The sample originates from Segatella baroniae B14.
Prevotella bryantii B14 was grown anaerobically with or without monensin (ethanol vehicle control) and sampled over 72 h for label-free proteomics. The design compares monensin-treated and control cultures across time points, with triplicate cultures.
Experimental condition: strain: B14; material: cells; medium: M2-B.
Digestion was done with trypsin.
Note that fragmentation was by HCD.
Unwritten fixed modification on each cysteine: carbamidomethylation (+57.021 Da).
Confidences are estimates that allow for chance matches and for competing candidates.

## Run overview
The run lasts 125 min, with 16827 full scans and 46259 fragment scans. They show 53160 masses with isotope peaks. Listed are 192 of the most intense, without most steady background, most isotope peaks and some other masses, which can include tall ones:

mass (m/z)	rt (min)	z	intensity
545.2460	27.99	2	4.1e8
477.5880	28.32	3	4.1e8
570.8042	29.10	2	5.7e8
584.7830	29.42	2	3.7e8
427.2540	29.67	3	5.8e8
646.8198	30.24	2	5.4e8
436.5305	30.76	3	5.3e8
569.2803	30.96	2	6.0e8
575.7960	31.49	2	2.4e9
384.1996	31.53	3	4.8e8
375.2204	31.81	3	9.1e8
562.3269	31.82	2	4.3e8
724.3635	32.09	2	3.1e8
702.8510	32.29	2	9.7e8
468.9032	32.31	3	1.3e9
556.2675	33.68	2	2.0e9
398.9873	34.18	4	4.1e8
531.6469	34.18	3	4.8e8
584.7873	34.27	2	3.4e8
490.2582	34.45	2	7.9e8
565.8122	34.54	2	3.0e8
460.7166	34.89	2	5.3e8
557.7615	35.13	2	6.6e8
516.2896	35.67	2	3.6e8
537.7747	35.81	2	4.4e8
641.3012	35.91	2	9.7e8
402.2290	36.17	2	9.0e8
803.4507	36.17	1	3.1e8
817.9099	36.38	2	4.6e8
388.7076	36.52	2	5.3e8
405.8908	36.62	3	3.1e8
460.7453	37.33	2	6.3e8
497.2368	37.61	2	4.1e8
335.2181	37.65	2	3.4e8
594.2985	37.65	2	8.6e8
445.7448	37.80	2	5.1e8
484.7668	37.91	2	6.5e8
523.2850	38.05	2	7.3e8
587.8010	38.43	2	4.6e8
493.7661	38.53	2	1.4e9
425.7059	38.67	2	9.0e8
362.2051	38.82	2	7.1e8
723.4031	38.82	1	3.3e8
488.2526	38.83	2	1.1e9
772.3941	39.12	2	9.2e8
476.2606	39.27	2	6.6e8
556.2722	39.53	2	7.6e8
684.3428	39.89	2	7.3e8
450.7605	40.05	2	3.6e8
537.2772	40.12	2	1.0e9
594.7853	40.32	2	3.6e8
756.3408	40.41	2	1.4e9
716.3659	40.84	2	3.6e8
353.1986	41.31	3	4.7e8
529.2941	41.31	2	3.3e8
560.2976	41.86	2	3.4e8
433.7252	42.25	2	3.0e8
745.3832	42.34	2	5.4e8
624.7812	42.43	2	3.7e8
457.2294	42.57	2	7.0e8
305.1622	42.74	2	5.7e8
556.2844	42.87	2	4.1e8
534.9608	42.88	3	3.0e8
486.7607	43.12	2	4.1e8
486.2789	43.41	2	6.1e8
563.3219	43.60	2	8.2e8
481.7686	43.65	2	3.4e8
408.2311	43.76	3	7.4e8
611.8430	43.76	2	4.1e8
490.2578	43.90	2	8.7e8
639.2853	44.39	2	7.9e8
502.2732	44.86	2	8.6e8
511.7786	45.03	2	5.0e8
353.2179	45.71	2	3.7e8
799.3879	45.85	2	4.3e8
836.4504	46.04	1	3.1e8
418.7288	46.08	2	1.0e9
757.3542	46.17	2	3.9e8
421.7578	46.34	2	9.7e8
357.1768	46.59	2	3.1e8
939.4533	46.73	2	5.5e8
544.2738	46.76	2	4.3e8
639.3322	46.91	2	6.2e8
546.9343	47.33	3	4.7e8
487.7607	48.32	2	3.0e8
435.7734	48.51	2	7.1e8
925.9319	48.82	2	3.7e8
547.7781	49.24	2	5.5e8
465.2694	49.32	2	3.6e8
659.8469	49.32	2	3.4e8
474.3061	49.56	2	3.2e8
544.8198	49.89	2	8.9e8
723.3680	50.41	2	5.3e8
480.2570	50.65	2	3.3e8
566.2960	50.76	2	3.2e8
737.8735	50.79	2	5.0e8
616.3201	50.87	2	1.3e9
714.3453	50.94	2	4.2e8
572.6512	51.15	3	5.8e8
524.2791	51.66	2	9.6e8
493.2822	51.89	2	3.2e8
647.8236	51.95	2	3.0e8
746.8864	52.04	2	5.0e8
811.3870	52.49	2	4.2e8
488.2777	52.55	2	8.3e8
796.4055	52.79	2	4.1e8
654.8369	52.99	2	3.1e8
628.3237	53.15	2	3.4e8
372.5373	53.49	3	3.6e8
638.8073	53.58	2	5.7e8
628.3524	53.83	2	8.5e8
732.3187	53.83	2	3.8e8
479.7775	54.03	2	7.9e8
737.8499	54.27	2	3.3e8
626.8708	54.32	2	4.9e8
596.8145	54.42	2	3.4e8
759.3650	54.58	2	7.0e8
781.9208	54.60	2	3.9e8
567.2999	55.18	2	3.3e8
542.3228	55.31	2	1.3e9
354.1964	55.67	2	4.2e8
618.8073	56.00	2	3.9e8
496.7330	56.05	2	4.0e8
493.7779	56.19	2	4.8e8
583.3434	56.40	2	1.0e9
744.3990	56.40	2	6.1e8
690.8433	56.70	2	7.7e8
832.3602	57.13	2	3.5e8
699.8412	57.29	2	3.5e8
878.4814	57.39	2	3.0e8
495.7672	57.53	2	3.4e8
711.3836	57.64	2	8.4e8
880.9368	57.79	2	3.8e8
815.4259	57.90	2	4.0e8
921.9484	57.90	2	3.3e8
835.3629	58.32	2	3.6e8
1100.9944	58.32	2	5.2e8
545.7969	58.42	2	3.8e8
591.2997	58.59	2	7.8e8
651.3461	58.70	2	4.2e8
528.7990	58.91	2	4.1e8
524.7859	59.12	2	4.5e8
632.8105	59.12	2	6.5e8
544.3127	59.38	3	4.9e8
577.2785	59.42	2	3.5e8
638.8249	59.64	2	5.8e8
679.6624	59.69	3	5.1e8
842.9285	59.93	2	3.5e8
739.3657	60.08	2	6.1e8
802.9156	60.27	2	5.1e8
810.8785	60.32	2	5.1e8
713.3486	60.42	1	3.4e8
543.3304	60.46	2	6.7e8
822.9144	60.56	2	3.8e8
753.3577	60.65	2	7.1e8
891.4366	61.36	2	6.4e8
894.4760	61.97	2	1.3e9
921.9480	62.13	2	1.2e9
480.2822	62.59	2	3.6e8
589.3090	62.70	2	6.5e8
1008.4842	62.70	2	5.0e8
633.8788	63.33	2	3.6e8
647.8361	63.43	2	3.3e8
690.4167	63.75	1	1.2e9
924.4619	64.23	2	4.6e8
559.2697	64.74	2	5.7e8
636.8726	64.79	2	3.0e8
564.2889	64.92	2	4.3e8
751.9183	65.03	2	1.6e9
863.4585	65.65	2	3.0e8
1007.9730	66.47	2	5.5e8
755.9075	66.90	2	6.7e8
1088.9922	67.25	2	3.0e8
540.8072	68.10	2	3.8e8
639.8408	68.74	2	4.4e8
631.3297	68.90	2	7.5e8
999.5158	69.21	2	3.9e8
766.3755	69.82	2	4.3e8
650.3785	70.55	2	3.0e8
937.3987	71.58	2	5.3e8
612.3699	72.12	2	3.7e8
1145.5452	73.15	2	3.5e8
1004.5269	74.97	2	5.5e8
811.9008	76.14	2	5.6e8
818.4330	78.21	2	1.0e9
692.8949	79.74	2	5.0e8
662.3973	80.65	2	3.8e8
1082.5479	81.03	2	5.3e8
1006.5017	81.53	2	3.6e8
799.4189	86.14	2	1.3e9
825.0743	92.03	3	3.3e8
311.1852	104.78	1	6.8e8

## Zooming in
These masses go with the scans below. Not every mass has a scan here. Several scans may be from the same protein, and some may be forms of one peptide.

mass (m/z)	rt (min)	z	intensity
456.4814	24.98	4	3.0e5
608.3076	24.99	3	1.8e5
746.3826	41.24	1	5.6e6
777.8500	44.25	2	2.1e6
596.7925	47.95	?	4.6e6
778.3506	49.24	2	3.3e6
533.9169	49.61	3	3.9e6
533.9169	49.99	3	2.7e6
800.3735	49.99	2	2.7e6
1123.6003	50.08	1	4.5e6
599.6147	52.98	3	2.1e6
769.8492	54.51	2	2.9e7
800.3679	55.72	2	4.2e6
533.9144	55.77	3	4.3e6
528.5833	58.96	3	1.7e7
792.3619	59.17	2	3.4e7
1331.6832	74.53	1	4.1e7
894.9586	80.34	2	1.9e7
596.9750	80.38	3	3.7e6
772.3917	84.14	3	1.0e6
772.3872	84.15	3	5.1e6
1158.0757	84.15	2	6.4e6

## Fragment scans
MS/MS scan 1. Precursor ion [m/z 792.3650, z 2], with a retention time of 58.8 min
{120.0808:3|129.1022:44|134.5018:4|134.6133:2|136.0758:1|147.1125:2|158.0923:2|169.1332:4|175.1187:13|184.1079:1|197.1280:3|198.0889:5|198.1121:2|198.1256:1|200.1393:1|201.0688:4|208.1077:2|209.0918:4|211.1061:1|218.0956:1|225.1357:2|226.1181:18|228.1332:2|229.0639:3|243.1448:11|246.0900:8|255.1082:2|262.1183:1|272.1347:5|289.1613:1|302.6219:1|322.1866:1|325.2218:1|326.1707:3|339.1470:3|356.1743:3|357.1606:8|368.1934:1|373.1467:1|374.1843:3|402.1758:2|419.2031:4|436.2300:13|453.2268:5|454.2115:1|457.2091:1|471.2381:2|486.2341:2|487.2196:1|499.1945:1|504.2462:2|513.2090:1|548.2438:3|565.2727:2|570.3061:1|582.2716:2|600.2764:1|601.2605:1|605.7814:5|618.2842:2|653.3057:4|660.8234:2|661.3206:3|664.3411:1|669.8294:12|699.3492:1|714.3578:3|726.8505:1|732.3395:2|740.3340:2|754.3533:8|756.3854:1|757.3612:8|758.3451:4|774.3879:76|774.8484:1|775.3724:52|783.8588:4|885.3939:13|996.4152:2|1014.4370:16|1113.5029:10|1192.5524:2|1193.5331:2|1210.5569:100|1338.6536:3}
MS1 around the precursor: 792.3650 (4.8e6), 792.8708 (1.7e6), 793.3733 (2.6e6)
Peak identities:
- 175.1187: y1
- 322.1866: y2
- 453.2268: y3
- 582.2716: y4
- 653.3057: y5
- 754.3533: y6
- 885.3939: y7
- 1014.4370: y8
- 1113.5029: y9
- 1210.5569: y10
- 605.7814: y10++
- 1338.6536: y11
- 669.8294: y11++
- 726.8505: y12++
- 246.0900: b2
- 374.1843: b3
- 471.2381: b4
- 570.3061: b5
- 699.3492: b6
- 158.0923: y1-NH3
- 1192.5524: y10-H2O
- 1193.5331: y10-NH3
- 660.8234: y11-H2O++
- 661.3206: y11-NH3++
- 229.0639: b2-NH3
- 356.1743: b3-H2O
- 357.1606: b3-NH3
- 454.2115: b4-NH3
- 218.0956: a2
- 783.8588: p-NH3++
- 169.1332: int PV-CO
- 197.1280: int PV
- 243.1448: int NK
- 325.2218: int KPV
- 326.1707: int PVE
- 457.2091: int PVEM
- 120.0808: imm F
Shortlist:
1. MNKPVEMTAEMFR: 0.90
Protein: Thioredoxin (trxA, D8DTT2, Segatella baroniae)

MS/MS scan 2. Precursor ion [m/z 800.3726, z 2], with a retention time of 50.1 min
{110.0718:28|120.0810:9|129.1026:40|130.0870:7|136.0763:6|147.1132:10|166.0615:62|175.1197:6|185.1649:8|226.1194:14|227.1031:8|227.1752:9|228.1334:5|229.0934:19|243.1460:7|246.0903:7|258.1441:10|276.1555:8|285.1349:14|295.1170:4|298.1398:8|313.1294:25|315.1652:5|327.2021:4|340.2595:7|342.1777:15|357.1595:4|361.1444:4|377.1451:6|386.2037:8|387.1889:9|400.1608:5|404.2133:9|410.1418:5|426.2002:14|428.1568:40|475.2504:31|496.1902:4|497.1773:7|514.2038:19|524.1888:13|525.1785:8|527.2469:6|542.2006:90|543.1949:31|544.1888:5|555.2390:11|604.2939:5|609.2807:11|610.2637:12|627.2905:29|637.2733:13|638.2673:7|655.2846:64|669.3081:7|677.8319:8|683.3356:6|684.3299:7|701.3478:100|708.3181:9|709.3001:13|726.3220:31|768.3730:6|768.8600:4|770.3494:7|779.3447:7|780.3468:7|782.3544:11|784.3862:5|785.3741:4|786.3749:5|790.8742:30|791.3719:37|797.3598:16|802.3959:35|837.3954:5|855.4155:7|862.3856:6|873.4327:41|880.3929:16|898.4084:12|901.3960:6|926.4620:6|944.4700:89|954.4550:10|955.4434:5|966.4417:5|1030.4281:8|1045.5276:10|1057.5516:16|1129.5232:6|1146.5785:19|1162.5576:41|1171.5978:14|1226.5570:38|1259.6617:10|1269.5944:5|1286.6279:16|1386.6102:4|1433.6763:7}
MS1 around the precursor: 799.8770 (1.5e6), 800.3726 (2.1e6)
Compared with scan 1, this peptide measures about 16.02 Da heavier. Shared peaks include that scan's b2 and y1. Moved by the same mass, divided by the ion's charge: that scan's y5 to 669.3081, y7 to 901.3960, y9 to 1129.5232, y10 to 1226.5570, y11++ to 677.8319.
Peak identities:
- 175.1197: y1
- 669.3081: y5
- 770.3494: y6
- 901.3960: y7
- 1030.4281: y8
- 1129.5232: y9
- 1226.5570: y10
- 677.8319: y11++
- 246.0903: b2
- 837.3954: y7-CH4SO
- 966.4417: y8-CH4SO
- 1162.5576: y10-CH4SO
- 357.1595: b3-NH3
- 768.3730: p-CH4SO++
- 791.3719: p-H2O++
- 120.0810: imm F
Shortlist:
1. MNKPVEMTAEM(+15.99)FR: 0.90
Protein: Thioredoxin (trxA, D8DTT2, Segatella baroniae)
Further peaks fit a co-eluting peptide: NNLLTAQQNELQSK [z=2] - y1 147.1132, b2 229.0934, b3 342.1777, y9 1045.5276, y10 1146.5785, y11 1259.6617

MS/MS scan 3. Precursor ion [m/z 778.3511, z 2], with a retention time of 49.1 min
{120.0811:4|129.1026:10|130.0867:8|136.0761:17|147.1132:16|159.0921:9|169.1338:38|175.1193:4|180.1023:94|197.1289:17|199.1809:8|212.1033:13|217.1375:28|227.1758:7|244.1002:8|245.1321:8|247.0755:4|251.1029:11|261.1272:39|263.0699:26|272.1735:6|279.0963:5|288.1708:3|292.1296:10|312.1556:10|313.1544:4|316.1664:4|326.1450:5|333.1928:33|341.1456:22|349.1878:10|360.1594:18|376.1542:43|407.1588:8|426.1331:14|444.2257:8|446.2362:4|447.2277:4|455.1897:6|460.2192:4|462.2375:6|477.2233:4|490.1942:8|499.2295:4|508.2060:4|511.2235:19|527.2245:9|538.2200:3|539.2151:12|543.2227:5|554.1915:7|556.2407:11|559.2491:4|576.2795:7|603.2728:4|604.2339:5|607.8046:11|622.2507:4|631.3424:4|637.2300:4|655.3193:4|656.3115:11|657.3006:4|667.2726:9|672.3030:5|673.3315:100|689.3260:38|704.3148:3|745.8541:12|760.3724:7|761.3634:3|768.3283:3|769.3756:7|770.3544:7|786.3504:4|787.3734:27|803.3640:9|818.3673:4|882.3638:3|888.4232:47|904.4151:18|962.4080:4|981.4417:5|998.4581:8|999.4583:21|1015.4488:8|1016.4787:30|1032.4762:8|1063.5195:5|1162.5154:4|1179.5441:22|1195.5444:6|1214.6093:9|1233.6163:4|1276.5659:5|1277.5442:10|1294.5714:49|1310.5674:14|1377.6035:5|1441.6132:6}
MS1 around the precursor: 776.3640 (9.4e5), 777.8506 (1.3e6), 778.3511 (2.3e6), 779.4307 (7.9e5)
Peak identities:
- 147.1132: y1
- 333.1928: y2
- 462.2375: y3
- 576.2795: y4
- 673.3315: y5
- 787.3734: y6
- 888.4232: y7
- 1016.4787: y8
- 1179.5441: y9
- 1294.5714: y10
- 1441.6132: y11
- 261.1272: b2
- 376.1542: b3
- 539.2151: b4
- 667.2726: b5
- 768.3283: b6
- 882.3638: b7
- 129.1026: y1-H2O
- 130.0867: y1-NH3
- 316.1664: y2-NH3
- 444.2257: y3-H2O
- 559.2491: y4-NH3
- 655.3193: y5-H2O
- 656.3115: y5-NH3
- 770.3544: y6-NH3
- 999.4583: y8-NH3
- 1162.5154: y9-NH3
- 1276.5659: y10-H2O
- 1277.5442: y10-NH3
- 1377.6035: y11-CH4SO
- 197.1289: b2-CH4SO
- 312.1556: b3-CH4SO
- 818.3673: b7-CH4SO
- 511.2235: a4
- 745.8541: p-CH4SO++
- 212.1033: int NP
- 251.1029: int DY-CO
- 263.0699: int M(+15.99)D
- 279.0963: int DY
- 292.1296: int YQ
- 326.1450: int NPN
- 341.1456: int PNE
- 407.1588: int DYQ
- 426.1331: int M(+15.99)DY
- 455.1897: int NPNE
- 508.2060: int DYQT
- 527.2245: int PNEW
- 554.1915: int M(+15.99)DYQ
- 136.0761: imm Y
- 159.0921: imm W
Shortlist:
1. IM(+15.99)DYQTNPNEWK isolated at M+1: 0.99
Protein: Thioredoxin (trxA, D8DTT2, Segatella baroniae)

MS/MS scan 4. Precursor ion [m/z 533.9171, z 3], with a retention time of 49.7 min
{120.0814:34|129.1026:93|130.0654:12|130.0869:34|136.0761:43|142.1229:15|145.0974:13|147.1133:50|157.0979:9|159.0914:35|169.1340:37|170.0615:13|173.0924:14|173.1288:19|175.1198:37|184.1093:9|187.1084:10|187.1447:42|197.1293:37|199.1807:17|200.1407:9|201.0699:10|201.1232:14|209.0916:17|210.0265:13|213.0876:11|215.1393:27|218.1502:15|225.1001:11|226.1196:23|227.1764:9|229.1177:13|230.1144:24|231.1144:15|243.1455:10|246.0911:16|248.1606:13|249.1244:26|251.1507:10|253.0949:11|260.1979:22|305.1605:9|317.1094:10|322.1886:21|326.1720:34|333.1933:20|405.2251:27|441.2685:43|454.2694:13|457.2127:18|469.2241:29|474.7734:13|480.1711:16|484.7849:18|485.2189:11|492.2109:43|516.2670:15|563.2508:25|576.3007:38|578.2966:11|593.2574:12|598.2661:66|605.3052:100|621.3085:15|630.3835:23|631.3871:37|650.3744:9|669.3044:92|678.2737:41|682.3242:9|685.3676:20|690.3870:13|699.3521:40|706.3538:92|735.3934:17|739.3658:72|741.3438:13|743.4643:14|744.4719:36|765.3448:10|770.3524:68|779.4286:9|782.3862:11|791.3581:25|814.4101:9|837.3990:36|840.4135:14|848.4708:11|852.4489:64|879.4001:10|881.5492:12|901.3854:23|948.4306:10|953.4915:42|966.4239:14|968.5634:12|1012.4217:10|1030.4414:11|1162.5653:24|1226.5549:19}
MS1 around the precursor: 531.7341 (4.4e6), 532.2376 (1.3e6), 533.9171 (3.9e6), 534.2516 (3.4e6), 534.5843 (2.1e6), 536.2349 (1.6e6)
Same neutral mass as scan 2, in a different charge state and at about the same time. Shared peaks include scan 2's b2, y1, y5, y6, y7, y8 and y10.
Peak identities:
- 175.1198: y1
- 322.1886: y2
- 469.2241: y3
- 598.2661: y4
- 669.3044: y5
- 770.3524: y6
- 901.3854: y7
- 1030.4414: y8
- 1226.5549: y10
- 246.0911: b2
- 699.3521: b6
- 305.1605: y2-NH3
- 405.2251: y3-CH4SO
- 605.3052: y5-CH4SO
- 706.3538: y6-CH4SO
- 837.3990: y7-CH4SO
- 1012.4217: y8-H2O
- 1162.5653: y10-CH4SO
- 682.3242: b6-NH3
- 326.1720: int PVE
- 454.2694: int KPVE
- 457.2127: int PVEM
- 120.0814: imm F
Shortlist:
1. MNKPVEMTAEM(+15.99)FR: 0.99
Protein: Thioredoxin (trxA, D8DTT2, Segatella baroniae)
Further peaks fit a co-eluting peptide: ITIYSNDIK [z=2] - y1 147.1133, b2 215.1393, y2 260.1979, y5 576.3007, y6 739.3658, y7 852.4489, y8 953.4915

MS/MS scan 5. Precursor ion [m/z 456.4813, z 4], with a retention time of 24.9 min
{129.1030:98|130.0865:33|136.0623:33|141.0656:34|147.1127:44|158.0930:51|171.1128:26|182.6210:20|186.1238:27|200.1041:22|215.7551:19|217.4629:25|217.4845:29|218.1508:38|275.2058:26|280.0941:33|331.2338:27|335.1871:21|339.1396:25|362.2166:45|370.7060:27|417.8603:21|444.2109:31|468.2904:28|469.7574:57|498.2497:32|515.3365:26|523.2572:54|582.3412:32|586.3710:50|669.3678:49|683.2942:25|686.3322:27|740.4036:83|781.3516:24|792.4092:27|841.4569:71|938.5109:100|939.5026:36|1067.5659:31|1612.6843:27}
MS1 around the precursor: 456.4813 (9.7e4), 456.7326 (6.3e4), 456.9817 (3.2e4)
Peak identities:
- 147.1127: y1
- 218.1508: y2
- 331.2338: y3
- 468.2904: y4
- 582.3412: y5
- 669.3678: y6
- 335.1871: y6++
- 740.4036: y7
- 370.7060: y7++
- 841.4569: y8
- 938.5109: y9
- 469.7574: y9++
- 129.1030: y1-H2O
- 130.0865: y1-NH3
- 158.0930: a2
- 186.1238: int GK
- 200.1041: int AQ
- 339.1396: int SNH
- 444.2109: int EGKE
Shortlist:
1. NAQQEGKEPTASNHLAK: 0.99
Protein: Thioredoxin (trxA, D8DTT2, Segatella baroniae)

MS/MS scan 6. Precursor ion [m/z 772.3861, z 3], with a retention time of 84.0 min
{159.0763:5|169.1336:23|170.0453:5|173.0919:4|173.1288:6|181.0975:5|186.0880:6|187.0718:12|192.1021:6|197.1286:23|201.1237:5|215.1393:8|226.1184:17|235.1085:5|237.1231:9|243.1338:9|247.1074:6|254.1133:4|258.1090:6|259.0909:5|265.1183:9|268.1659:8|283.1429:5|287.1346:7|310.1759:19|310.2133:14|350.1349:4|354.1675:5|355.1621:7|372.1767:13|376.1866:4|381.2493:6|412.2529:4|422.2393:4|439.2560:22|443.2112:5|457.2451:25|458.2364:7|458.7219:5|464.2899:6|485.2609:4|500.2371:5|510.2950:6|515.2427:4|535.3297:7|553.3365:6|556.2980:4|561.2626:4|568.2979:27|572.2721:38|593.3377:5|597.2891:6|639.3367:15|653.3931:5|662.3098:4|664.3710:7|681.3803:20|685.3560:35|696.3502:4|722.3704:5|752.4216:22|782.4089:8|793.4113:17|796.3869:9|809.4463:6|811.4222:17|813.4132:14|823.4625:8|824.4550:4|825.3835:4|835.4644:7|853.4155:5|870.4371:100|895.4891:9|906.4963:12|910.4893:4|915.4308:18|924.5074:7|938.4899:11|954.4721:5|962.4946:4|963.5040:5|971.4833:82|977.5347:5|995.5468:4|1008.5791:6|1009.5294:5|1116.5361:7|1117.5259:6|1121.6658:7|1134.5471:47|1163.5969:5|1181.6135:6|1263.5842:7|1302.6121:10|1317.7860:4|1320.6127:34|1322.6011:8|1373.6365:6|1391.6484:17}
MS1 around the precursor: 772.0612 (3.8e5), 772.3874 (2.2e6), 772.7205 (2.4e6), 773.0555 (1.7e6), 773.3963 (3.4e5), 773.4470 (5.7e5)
Peak identities:
- 310.1759: y2
- 457.2451: y3
- 572.2721: y4
- 685.3560: y5
- 813.4132: y6
- 870.4371: y7
- 971.4833: y8
- 1134.5471: y9
- 1263.5842: y10
- 1320.6127: y11
- 1391.6484: y12
- 173.0919: b2
- 553.3365: b6
- 811.4222: b8
- 924.5074: b9
- 995.5468: b10
- 1181.6135: b12
- 796.3869: y6-NH3
- 853.4155: y7-NH3
- 1116.5361: y9-H2O
- 1117.5259: y9-NH3
- 1302.6121: y11-H2O
- 1373.6365: y12-H2O
- 226.1184: b3-H2O
- 422.2393: b5-H2O
- 535.3297: b6-H2O
- 664.3710: b7-H2O
- 793.4113: b8-H2O
- 906.4963: b9-H2O
- 977.5347: b10-H2O
- 1163.5969: b12-H2O
- 159.0763: int TG
- 169.1336: int PV-CO
- 186.0880: int GQ
- 187.0718: int GE
- 197.1286: int PV
- 215.1393: int LE-CO
- 237.1231: int YT-CO
- 243.1338: int LE
- 247.1074: int YT-H2O
- 258.1090: int AGE
- 259.0909: int EE
- 265.1183: int YT
- 268.1659: int APV
- 287.1346: int TGQ
- 310.2133: int PVL
- 350.1349: int GEY
- 354.1675: int LEE-H2O
- 372.1767: int LEE
- 376.1866: int IDF
- 381.2493: int APVL
- 439.2560: int PVLE
- 443.2112: int EELA
- 485.2609: int LEEL
- 568.2979: int PVLEE
- 681.3803: int PVLEEL
Shortlist:
1. ATAPVLEELAGEYTGQIDFYK: 0.99
Protein: Thioredoxin (trxA, D8DTT2, Segatella baroniae)

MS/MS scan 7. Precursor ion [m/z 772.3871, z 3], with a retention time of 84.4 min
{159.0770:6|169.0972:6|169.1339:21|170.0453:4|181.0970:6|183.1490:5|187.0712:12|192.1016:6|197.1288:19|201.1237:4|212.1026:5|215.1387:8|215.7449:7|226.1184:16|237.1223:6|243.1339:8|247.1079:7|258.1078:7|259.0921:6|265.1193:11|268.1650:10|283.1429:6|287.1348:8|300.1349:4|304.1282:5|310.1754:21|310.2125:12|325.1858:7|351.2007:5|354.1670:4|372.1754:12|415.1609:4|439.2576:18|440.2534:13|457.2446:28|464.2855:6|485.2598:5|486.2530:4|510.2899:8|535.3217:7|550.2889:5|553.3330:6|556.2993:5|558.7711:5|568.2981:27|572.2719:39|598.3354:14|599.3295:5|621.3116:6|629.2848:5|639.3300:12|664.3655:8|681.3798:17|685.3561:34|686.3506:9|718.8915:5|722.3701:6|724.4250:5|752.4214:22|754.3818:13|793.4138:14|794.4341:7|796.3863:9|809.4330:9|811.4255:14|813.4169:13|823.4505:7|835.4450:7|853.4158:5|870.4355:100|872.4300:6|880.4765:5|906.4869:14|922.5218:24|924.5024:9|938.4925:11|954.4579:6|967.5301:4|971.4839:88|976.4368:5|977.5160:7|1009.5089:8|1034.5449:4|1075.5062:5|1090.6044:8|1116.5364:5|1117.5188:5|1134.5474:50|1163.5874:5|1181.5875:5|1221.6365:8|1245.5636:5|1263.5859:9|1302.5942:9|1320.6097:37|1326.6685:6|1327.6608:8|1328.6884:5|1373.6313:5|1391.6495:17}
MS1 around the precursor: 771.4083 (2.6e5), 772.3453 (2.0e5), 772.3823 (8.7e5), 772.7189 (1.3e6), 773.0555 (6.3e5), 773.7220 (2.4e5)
The same precursor as scan 6 and at about the same time. The peaks in common include that scan's y5, y6, y7, y8, y9, y10, y11 and y12.
Peak identities:
- 310.1754: y2
- 457.2446: y3
- 572.2719: y4
- 685.3561: y5
- 813.4169: y6
- 870.4355: y7
- 971.4839: y8
- 1134.5474: y9
- 1263.5859: y10
- 1320.6097: y11
- 1391.6495: y12
- 440.2534: b5
- 553.3330: b6
- 811.4255: b8
- 924.5024: b9
- 796.3863: y6-NH3
- 853.4158: y7-NH3
- 954.4579: y8-NH3
- 1116.5364: y9-H2O
- 1117.5188: y9-NH3
- 558.7711: y9-H2O++
- 1245.5636: y10-H2O
- 1302.5942: y11-H2O
- 1373.6313: y12-H2O
- 226.1184: b3-H2O
- 535.3217: b6-H2O
- 664.3655: b7-H2O
- 793.4138: b8-H2O
- 906.4869: b9-H2O
- 1034.5449: b11-H2O
- 1163.5874: b12-H2O
- 1326.6685: b13-H2O
- 159.0770: int TG
- 169.0972: int AP
- 169.1339: int PV-CO
- 187.0712: int GE
- 197.1288: int PV
- 215.1387: int LE-CO
- 237.1223: int YT-CO
- 243.1339: int LE
- 247.1079: int YT-H2O
- 258.1078: int AGE
- 259.0921: int EE
- 265.1193: int YT
- 268.1650: int APV
- 287.1348: int TGQ
- 310.2125: int PVL
- 354.1670: int LEE-H2O
- 372.1754: int LEE
- 439.2576: int PVLE
- 485.2598: int LEEL
- 568.2981: int PVLEE
- 681.3798: int PVLEEL
- 1327.6608: b13-H2O isotope
Shortlist:
1. ATAPVLEELAGEYTGQIDFYK: 0.99
Protein: Thioredoxin (trxA, D8DTT2, Segatella baroniae)

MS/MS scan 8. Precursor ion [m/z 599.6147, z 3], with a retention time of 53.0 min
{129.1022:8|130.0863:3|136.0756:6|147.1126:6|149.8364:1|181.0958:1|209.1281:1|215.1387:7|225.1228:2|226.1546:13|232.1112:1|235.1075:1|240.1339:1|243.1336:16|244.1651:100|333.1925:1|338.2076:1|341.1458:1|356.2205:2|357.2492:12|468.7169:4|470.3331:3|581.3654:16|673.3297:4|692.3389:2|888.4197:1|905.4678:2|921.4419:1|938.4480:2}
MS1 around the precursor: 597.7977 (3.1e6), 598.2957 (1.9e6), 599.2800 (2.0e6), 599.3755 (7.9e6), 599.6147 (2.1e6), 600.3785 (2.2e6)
Peak identities:
- 147.1126: y1
- 333.1925: y2
- 673.3297: y5
- 888.4197: y7
- 129.1022: y1-H2O
- 130.0863: y1-NH3
- 240.1339: b2-H2O
- 136.0756: imm Y
Shortlist:
1. EKIMDYQTNPNEWK isolated at M+1: 0.90
Protein: Thioredoxin (trxA, D8DTT2, Segatella baroniae)

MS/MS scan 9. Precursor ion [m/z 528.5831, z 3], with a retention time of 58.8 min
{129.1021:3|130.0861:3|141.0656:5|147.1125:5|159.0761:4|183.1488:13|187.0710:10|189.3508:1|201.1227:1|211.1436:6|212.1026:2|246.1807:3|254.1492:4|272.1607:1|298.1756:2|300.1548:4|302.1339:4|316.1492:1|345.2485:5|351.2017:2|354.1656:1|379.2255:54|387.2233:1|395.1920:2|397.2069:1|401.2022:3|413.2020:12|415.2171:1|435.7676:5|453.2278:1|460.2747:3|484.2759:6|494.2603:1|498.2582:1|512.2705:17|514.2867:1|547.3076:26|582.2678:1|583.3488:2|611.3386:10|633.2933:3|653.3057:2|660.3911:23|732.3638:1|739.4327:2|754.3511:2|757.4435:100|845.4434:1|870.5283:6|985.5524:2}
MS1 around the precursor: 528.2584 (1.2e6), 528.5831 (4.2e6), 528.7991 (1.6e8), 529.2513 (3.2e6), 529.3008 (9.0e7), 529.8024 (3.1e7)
The same neutral mass as scan 1, at another charge and at about the same time. The peaks in common include that scan's y3, y4, y5 and y6.
Peak identities:
- 453.2278: y3
- 582.2678: y4
- 653.3057: y5
- 754.3511: y6
Shortlist:
1. MNKPVEMTAEMFR: 0.90
Protein: Thioredoxin (trxA, D8DTT2, Segatella baroniae)
Further peaks fit a co-eluting peptide: ADLPISDVVK [z=2] - y1 147.1125, b2 187.0710, y2 246.1807, b3 300.1548, y3 345.2485, b4 397.2069, y4 460.2747, y5 547.3076, y6 660.3911, y7 757.4435, y8 870.5283, y9 985.5524

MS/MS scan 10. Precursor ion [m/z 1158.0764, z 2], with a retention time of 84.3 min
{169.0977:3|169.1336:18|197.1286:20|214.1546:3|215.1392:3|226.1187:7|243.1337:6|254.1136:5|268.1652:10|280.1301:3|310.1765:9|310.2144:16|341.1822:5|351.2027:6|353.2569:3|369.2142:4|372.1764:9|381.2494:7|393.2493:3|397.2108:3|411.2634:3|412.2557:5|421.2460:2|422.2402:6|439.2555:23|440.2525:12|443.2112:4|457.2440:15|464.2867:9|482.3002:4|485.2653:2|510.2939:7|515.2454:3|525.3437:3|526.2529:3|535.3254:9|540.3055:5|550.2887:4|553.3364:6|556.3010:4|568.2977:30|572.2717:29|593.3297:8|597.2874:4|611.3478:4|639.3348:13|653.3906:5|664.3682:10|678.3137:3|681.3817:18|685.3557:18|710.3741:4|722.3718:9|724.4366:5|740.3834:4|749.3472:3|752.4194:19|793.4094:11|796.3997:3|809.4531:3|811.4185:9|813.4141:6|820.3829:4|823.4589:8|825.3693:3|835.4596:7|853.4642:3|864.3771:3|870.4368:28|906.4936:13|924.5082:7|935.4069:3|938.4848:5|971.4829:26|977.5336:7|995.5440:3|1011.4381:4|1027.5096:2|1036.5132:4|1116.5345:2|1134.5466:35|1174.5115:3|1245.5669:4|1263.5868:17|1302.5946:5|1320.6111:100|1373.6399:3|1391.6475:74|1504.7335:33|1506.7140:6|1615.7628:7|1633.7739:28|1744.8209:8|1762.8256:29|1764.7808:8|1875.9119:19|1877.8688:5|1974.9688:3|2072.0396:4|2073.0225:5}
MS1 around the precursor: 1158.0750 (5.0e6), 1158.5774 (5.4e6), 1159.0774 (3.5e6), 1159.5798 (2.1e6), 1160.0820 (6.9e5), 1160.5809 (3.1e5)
The same neutral mass as scan 7, in a different charge state and at about the same time. Recurring here: scan 7's y5, y6, y7, y8, y9, y10, y11 and y12.
Peak identities:
- 310.1765: y2
- 457.2440: y3
- 572.2717: y4
- 685.3557: y5
- 813.4141: y6
- 870.4368: y7
- 971.4829: y8
- 1134.5466: y9
- 1263.5868: y10
- 1320.6111: y11
- 1391.6475: y12
- 1504.7335: y13
- 1633.7739: y14
- 1762.8256: y15
- 1875.9119: y16
- 1974.9688: y17
- 2072.0396: y18
- 1036.5132: y18++
- 341.1822: b4
- 440.2525: b5
- 553.3364: b6
- 811.4185: b8
- 924.5082: b9
- 995.5440: b10
- 1116.5345: y9-H2O
- 1302.5946: y11-H2O
- 1373.6399: y12-H2O
- 1615.7628: y14-H2O
- 1744.8209: y15-H2O
- 1027.5096: y18-H2O++
- 226.1187: b3-H2O
- 422.2402: b5-H2O
- 535.3254: b6-H2O
- 664.3682: b7-H2O
- 793.4094: b8-H2O
- 906.4936: b9-H2O
- 977.5336: b10-H2O
- 412.2557: a5
- 525.3437: a6
- 169.0977: int AP
- 169.1336: int PV-CO
- 197.1286: int PV
- 215.1392: int LE-CO
- 243.1337: int LE
- 268.1652: int APV
- 310.2144: int PVL
- 369.2142: int TAPV
- 372.1764: int LEE
- 381.2494: int APVL
- 439.2555: int PVLE
- 443.2112: int EELA
- 568.2977: int PVLEE
- 681.3817: int PVLEEL
Shortlist:
1. ATAPVLEELAGEYTGQIDFYK: 0.99
Protein: Thioredoxin (trxA, D8DTT2, Segatella baroniae)

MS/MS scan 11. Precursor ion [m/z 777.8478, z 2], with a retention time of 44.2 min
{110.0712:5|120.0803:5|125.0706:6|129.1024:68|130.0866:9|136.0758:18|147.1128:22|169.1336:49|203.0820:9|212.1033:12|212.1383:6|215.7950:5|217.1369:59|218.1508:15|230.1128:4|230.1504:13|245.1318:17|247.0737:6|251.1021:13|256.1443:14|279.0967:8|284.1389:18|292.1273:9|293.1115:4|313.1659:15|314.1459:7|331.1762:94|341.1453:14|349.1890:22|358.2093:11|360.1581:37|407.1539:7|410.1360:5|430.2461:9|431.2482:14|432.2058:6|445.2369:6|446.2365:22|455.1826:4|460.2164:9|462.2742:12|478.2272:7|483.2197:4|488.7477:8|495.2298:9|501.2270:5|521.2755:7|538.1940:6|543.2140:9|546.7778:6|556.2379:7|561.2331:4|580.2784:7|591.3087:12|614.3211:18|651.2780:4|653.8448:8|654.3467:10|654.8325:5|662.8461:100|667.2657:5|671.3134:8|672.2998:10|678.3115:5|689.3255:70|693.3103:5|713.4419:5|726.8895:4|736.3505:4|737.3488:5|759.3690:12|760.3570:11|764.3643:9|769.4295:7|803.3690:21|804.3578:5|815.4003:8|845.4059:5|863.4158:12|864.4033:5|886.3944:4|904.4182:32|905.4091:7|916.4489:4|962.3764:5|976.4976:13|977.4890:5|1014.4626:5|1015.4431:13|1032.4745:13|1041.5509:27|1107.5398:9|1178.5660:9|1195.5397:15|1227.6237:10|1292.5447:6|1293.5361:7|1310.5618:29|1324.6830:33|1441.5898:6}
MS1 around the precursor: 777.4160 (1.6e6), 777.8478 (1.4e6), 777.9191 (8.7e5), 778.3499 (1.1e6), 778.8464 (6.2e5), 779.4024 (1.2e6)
Peak identities:
- 147.1128: y1
- 349.1890: y2
- 478.2272: y3
- 689.3255: y5
- 803.3690: y6
- 904.4182: y7
- 1032.4745: y8
- 1195.5397: y9
- 1310.5618: y10
- 1441.5898: y11
- 245.1318: b2
- 360.1581: b3
- 651.2780: b5
- 129.1024: y1-H2O
- 130.0866: y1-NH3
- 331.1762: y2-H2O
- 460.2164: y3-H2O
- 671.3134: y5-H2O
- 672.2998: y5-NH3
- 886.3944: y7-H2O
- 1014.4626: y8-H2O
- 1015.4431: y8-NH3
- 1292.5447: y10-H2O
- 1293.5361: y10-NH3
- 217.1369: a2
- 341.1453: int PNE
- 407.1539: int DYQ
- 410.1360: int MDY
- 538.1940: int MDYQ
- 136.0758: imm Y
Shortlist:
1. IMDYQTNPNEW(+15.99)K: 0.90
Protein: Thioredoxin (trxA, D8DTT2, Segatella baroniae)

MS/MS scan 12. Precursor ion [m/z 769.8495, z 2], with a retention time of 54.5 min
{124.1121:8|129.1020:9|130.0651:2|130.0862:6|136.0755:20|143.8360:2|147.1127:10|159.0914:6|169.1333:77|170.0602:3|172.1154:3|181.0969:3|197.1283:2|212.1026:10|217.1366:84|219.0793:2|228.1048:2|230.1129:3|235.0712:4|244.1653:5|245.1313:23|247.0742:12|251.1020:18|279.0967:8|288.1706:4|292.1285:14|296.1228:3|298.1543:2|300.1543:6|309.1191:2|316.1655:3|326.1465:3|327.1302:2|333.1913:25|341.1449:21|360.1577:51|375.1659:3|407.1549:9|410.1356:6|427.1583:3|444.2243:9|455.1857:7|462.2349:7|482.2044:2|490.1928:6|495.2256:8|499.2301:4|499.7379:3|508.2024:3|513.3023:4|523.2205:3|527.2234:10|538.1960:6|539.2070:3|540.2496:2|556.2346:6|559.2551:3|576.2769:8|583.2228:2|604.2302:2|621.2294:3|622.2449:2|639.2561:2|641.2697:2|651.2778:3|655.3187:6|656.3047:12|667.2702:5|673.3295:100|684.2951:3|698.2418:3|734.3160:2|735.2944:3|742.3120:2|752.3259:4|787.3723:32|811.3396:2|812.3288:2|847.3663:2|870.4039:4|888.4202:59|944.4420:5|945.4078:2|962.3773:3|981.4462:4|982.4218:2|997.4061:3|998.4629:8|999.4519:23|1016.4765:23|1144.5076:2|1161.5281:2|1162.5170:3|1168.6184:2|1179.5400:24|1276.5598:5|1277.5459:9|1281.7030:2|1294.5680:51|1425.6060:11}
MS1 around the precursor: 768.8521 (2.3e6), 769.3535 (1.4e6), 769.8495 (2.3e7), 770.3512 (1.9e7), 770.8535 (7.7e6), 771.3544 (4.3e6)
Compared with scan 11, the neutral mass is about 16.00 Da lighter. The peaks in common include that scan's b2, b3, b5 and y1. Shifted by that mass: that scan's y2 to 333.1913, y3 to 462.2349, y5 to 673.3295, y6 to 787.3723, y7 to 888.4202.
Peak identities:
- 147.1127: y1
- 333.1913: y2
- 462.2349: y3
- 576.2769: y4
- 673.3295: y5
- 787.3723: y6
- 888.4202: y7
- 1016.4765: y8
- 1179.5400: y9
- 1294.5680: y10
- 1425.6060: y11
- 245.1313: b2
- 360.1577: b3
- 523.2205: b4
- 651.2778: b5
- 752.3259: b6
- 129.1020: y1-H2O
- 130.0862: y1-NH3
- 316.1655: y2-NH3
- 444.2243: y3-H2O
- 559.2551: y4-NH3
- 655.3187: y5-H2O
- 656.3047: y5-NH3
- 870.4039: y7-H2O
- 998.4629: y8-H2O
- 999.4519: y8-NH3
- 499.7379: y8-H2O++
- 1161.5281: y9-H2O
- 1162.5170: y9-NH3
- 1276.5598: y10-H2O
- 1277.5459: y10-NH3
- 734.3160: b6-H2O
- 735.2944: b6-NH3
- 945.4078: b8-H2O
- 217.1366: a2
- 495.2256: a4
- 212.1026: int NP
- 219.0793: int MD-CO
- 230.1129: int QT
- 247.0742: int MD
- 251.1020: int DY-CO
- 279.0967: int DY
- 292.1285: int YQ
- 326.1465: int NPN
- 341.1449: int PNE
- 407.1549: int DYQ
- 410.1356: int MDY
- 455.1857: int NPNE
- 508.2024: int DYQT
- 527.2234: int PNEW
- 538.1960: int MDYQ
- 136.0755: imm Y
- 159.0914: imm W
Shortlist:
1. IMDYQTNPNEWK: 0.99
Protein: Thioredoxin (trxA, D8DTT2, Segatella baroniae)

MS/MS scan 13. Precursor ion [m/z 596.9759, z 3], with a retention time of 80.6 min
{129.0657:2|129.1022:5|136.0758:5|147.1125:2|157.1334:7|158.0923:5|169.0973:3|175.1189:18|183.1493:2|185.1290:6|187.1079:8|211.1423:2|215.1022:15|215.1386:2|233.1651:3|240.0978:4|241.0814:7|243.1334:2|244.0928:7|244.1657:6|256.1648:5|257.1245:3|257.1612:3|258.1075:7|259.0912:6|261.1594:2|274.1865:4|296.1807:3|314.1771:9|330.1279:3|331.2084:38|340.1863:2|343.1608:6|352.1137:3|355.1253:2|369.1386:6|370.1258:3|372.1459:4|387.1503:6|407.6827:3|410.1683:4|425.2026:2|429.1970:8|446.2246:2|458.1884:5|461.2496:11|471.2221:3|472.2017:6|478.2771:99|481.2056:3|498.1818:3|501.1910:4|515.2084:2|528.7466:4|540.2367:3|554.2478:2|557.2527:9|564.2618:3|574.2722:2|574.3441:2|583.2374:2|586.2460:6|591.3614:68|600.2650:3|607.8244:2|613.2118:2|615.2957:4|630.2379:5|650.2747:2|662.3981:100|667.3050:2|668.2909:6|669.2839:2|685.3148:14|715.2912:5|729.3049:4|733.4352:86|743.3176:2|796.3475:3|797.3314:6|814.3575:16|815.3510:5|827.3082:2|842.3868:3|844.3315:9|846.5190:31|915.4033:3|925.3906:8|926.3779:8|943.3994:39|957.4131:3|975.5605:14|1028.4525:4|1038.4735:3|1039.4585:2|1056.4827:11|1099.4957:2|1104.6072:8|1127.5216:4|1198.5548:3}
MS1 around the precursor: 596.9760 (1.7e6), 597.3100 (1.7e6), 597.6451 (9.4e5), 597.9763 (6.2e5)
Peak identities:
- 175.1189: y1
- 274.1865: y2
- 331.2084: y3
- 478.2771: y4
- 591.3614: y5
- 296.1807: y5++
- 662.3981: y6
- 733.4352: y7
- 846.5190: y8
- 975.5605: y9
- 1104.6072: y10
- 215.1022: b2
- 429.1970: b4
- 557.2527: b5
- 685.3148: b6
- 814.3575: b7
- 943.3994: b8
- 1056.4827: b9
- 1127.5216: b10
- 1198.5548: b11
- 158.0923: y1-NH3
- 257.1612: y2-NH3
- 461.2496: y4-NH3
- 607.8244: y11-H2O++
- 667.3050: b6-H2O
- 668.2909: b6-NH3
- 796.3475: b7-H2O
- 797.3314: b7-NH3
- 925.3906: b8-H2O
- 926.3779: b8-NH3
- 1038.4735: b9-H2O
- 1039.4585: b9-NH3
- 187.1079: a2
- 915.4033: a8
- 157.1334: int LA-CO
- 185.1290: int LA
- 215.1386: int EL-CO
- 233.1651: int LF-CO
- 240.0978: int QE-H2O
- 241.0814: int EE-H2O
- 243.1334: int EL
- 244.0928: int DQ
- 256.1648: int LAA
- 257.1245: int QQ
- 258.1075: int QE
- 259.0912: int EE
- 261.1594: int LF
- 330.1279: int DVD
- 343.1608: int VDQ
- 369.1386: int QEE-H2O
- 387.1503: int QEE
- 458.1884: int DVDQ
- 471.2221: int VDQQ
- 501.1910: int DQQE
- 515.2084: int QQEE
Shortlist:
1. VDVDQQEELAALFGVR: 0.99
Protein: Thioredoxin (trxA, D8DTT2, Segatella baroniae)

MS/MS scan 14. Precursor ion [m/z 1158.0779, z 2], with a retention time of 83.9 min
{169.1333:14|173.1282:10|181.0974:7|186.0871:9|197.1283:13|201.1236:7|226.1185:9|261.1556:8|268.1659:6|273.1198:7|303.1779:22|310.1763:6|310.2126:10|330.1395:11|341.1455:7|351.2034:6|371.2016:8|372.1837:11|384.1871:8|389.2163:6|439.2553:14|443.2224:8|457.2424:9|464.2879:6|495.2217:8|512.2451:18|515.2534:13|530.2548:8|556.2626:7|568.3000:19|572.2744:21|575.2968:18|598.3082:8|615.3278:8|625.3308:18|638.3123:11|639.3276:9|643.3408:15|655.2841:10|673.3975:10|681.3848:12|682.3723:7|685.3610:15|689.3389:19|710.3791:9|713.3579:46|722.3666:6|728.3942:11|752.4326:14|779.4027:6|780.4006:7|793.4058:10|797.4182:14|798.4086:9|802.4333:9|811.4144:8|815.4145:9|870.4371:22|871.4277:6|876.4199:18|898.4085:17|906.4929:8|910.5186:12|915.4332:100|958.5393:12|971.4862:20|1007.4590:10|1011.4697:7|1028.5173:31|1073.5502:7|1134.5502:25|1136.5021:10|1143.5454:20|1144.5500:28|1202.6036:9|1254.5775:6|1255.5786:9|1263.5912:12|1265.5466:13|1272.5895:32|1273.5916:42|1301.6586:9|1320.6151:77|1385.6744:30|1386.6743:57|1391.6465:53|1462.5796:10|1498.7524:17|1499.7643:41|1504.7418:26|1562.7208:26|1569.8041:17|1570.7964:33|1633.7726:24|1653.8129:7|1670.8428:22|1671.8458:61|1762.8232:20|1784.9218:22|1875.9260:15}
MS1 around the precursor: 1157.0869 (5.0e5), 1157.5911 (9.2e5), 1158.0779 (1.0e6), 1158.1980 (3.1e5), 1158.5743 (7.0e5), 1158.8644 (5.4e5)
The same neutral mass as scan 7, at another charge and at about the same time. Recurring here: that scan's y4, y5, y7, y8, y9, y10, y11 and y12.
Peak identities:
- 310.1763: y2
- 457.2424: y3
- 572.2744: y4
- 685.3610: y5
- 870.4371: y7
- 971.4862: y8
- 1134.5502: y9
- 1263.5912: y10
- 1320.6151: y11
- 1391.6465: y12
- 1504.7418: y13
- 1633.7726: y14
- 1762.8232: y15
- 1875.9260: y16
- 682.3723: b7
- 811.4144: b8
- 226.1185: b3-H2O
- 793.4058: b8-H2O
- 906.4929: b9-H2O
- 268.1659: int APV
- 310.2126: int PVL
- 439.2553: int PVLE
- 568.3000: int PVLEE
- 681.3848: int PVLEEL
Shortlist:
1. ATAPVLEELAGEYTGQIDFYK: 0.99
Protein: Thioredoxin (trxA, D8DTT2, Segatella baroniae)

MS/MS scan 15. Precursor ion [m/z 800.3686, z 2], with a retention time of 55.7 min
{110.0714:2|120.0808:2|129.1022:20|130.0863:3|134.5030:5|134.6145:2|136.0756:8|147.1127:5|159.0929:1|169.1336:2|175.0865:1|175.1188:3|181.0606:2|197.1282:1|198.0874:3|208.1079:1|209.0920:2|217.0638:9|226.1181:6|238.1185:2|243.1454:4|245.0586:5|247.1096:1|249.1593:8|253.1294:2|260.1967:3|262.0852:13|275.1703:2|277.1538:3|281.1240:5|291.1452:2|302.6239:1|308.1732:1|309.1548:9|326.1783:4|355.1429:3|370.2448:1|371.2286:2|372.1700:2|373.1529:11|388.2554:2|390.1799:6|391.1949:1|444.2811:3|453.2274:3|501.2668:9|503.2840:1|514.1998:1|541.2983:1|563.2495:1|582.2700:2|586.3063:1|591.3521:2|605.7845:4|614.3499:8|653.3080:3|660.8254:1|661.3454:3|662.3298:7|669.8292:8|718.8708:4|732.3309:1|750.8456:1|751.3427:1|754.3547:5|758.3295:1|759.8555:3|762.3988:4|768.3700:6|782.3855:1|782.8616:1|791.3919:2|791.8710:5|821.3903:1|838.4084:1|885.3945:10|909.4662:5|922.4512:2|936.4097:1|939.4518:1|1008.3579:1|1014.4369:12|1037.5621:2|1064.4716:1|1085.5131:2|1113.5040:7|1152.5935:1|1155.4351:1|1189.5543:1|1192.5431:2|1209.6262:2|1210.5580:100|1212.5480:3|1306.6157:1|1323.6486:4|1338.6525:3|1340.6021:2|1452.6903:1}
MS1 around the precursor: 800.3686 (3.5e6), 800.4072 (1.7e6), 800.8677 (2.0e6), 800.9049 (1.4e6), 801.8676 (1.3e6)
Compared with scan 9, this peptide measures about 16.00 Da heavier. Recurring here: that scan's y3, y4, y5 and y6.
Peak identities:
- 175.1188: y1
- 453.2274: y3
- 582.2700: y4
- 653.3080: y5
- 754.3547: y6
- 885.3945: y7
- 1014.4369: y8
- 1113.5040: y9
- 1210.5580: y10
- 605.7845: y10++
- 1338.6525: y11
- 669.8292: y11++
- 1452.6903: y12
- 262.0852: b2
- 390.1799: b3
- 586.3063: b5
- 1192.5431: y10-H2O
- 660.8254: y11-H2O++
- 198.0874: b2-CH4SO
- 245.0586: b2-NH3
- 372.1700: b3-H2O
- 373.1529: b3-NH3
- 782.3855: b7-CH4SO
- 768.3700: p-CH4SO++
- 169.1336: int PV-CO
- 197.1282: int PV
- 243.1454: int NK
- 120.0808: imm F
Shortlist:
1. M(+15.99)NKPVEMTAEMFR: 0.99
Protein: Thioredoxin (trxA, D8DTT2, Segatella baroniae)

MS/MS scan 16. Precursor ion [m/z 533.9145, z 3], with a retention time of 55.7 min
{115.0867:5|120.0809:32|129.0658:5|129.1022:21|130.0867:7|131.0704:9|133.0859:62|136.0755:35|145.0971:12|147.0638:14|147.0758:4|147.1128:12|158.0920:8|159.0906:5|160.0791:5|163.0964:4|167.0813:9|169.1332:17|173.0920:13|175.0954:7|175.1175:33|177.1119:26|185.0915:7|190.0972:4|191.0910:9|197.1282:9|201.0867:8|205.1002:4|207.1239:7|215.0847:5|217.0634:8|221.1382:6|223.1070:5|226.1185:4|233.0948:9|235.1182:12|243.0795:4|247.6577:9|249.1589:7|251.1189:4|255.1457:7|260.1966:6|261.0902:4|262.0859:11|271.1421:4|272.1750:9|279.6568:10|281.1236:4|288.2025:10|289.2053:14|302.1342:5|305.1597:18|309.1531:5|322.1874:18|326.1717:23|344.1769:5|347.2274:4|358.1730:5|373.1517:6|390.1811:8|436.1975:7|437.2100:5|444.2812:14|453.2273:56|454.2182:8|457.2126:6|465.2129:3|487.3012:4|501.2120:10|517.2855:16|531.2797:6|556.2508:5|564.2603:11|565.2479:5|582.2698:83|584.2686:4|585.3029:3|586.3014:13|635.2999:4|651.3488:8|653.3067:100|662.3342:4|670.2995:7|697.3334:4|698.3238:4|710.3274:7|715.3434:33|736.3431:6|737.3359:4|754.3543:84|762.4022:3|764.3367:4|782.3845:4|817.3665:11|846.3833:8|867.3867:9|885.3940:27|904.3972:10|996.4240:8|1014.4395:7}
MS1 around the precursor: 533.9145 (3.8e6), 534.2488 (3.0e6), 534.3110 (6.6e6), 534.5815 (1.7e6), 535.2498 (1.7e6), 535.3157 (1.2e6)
Same neutral mass as scan 15, at another charge and at about the same time. The peaks in common include scan 15's b5, y1, y3, y4, y5, y6, y7 and y8.
Peak identities:
- 175.1175: y1
- 322.1874: y2
- 453.2273: y3
- 582.2698: y4
- 653.3067: y5
- 754.3543: y6
- 885.3940: y7
- 1014.4395: y8
- 262.0859: b2
- 390.1811: b3
- 586.3014: b5
- 715.3434: b6
- 358.1730: b6++
- 846.3833: b7
- 158.0920: y1-NH3
- 305.1597: y2-NH3
- 436.1975: y3-NH3
- 564.2603: y4-H2O
- 565.2479: y4-NH3
- 635.2999: y5-H2O
- 736.3431: y6-H2O
- 867.3867: y7-H2O
- 996.4240: y8-H2O
- 373.1517: b3-NH3
- 651.3488: b6-CH4SO
- 697.3334: b6-H2O
- 698.3238: b6-NH3
- 782.3845: b7-CH4SO
- 465.2129: b8-H2O++
- 145.0971: int TA-CO
- 169.1332: int PV-CO
- 173.0920: int TA
- 197.1282: int PV
- 201.0867: int AE
- 205.1002: int MT-CO
- 215.0847: int MT-H2O
- 233.0948: int MT
- 243.0795: int EM-H2O
- 261.0902: int EM
- 302.1342: int TAE
- 326.1717: int PVE
- 457.2126: int PVEM
- 120.0809: imm F
Shortlist:
1. M(+15.99)NKPVEMTAEMFR: 0.99
Protein: Thioredoxin (trxA, D8DTT2, Segatella baroniae)

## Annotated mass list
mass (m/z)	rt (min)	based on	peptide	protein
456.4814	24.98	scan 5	NAQQEGKEPTASNHLAK	trxA
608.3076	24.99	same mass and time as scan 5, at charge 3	NAQQEGKEPTASNHLAK	trxA
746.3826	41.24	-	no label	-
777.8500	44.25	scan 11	IMDYQTNPNEW(+15.99)K	trxA
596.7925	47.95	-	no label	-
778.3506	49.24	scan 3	IM(+15.99)DYQTNPNEWK isolated at M+1	trxA
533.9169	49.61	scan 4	MNKPVEMTAEM(+15.99)FR	trxA
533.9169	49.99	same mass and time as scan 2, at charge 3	MNKPVEMTAEM(+15.99)FR	trxA
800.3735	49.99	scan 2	MNKPVEMTAEM(+15.99)FR	trxA
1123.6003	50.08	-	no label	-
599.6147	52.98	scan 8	EKIMDYQTNPNEWK isolated at M+1	trxA
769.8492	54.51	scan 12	IMDYQTNPNEWK	trxA
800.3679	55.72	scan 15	M(+15.99)NKPVEMTAEMFR	trxA
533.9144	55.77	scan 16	M(+15.99)NKPVEMTAEMFR	trxA
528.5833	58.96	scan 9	MNKPVEMTAEMFR	trxA
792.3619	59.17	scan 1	MNKPVEMTAEMFR	trxA
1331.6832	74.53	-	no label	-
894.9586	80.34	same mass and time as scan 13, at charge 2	VDVDQQEELAALFGVR	trxA
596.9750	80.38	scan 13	VDVDQQEELAALFGVR	trxA
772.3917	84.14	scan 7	ATAPVLEELAGEYTGQIDFYK	trxA
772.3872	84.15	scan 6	ATAPVLEELAGEYTGQIDFYK	trxA
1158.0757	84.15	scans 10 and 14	ATAPVLEELAGEYTGQIDFYK	trxA

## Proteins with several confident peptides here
- Scans 1, 2, 3, 4, 5, 6, 7, 8, 9, 10, 11, 12, 13, 14, 15 and 16: 6 peptides of Thioredoxin (trxA, D8DTT2, Segatella baroniae). These scans cover residues 21-37, 51-77 and 98-134 of its 171 residues.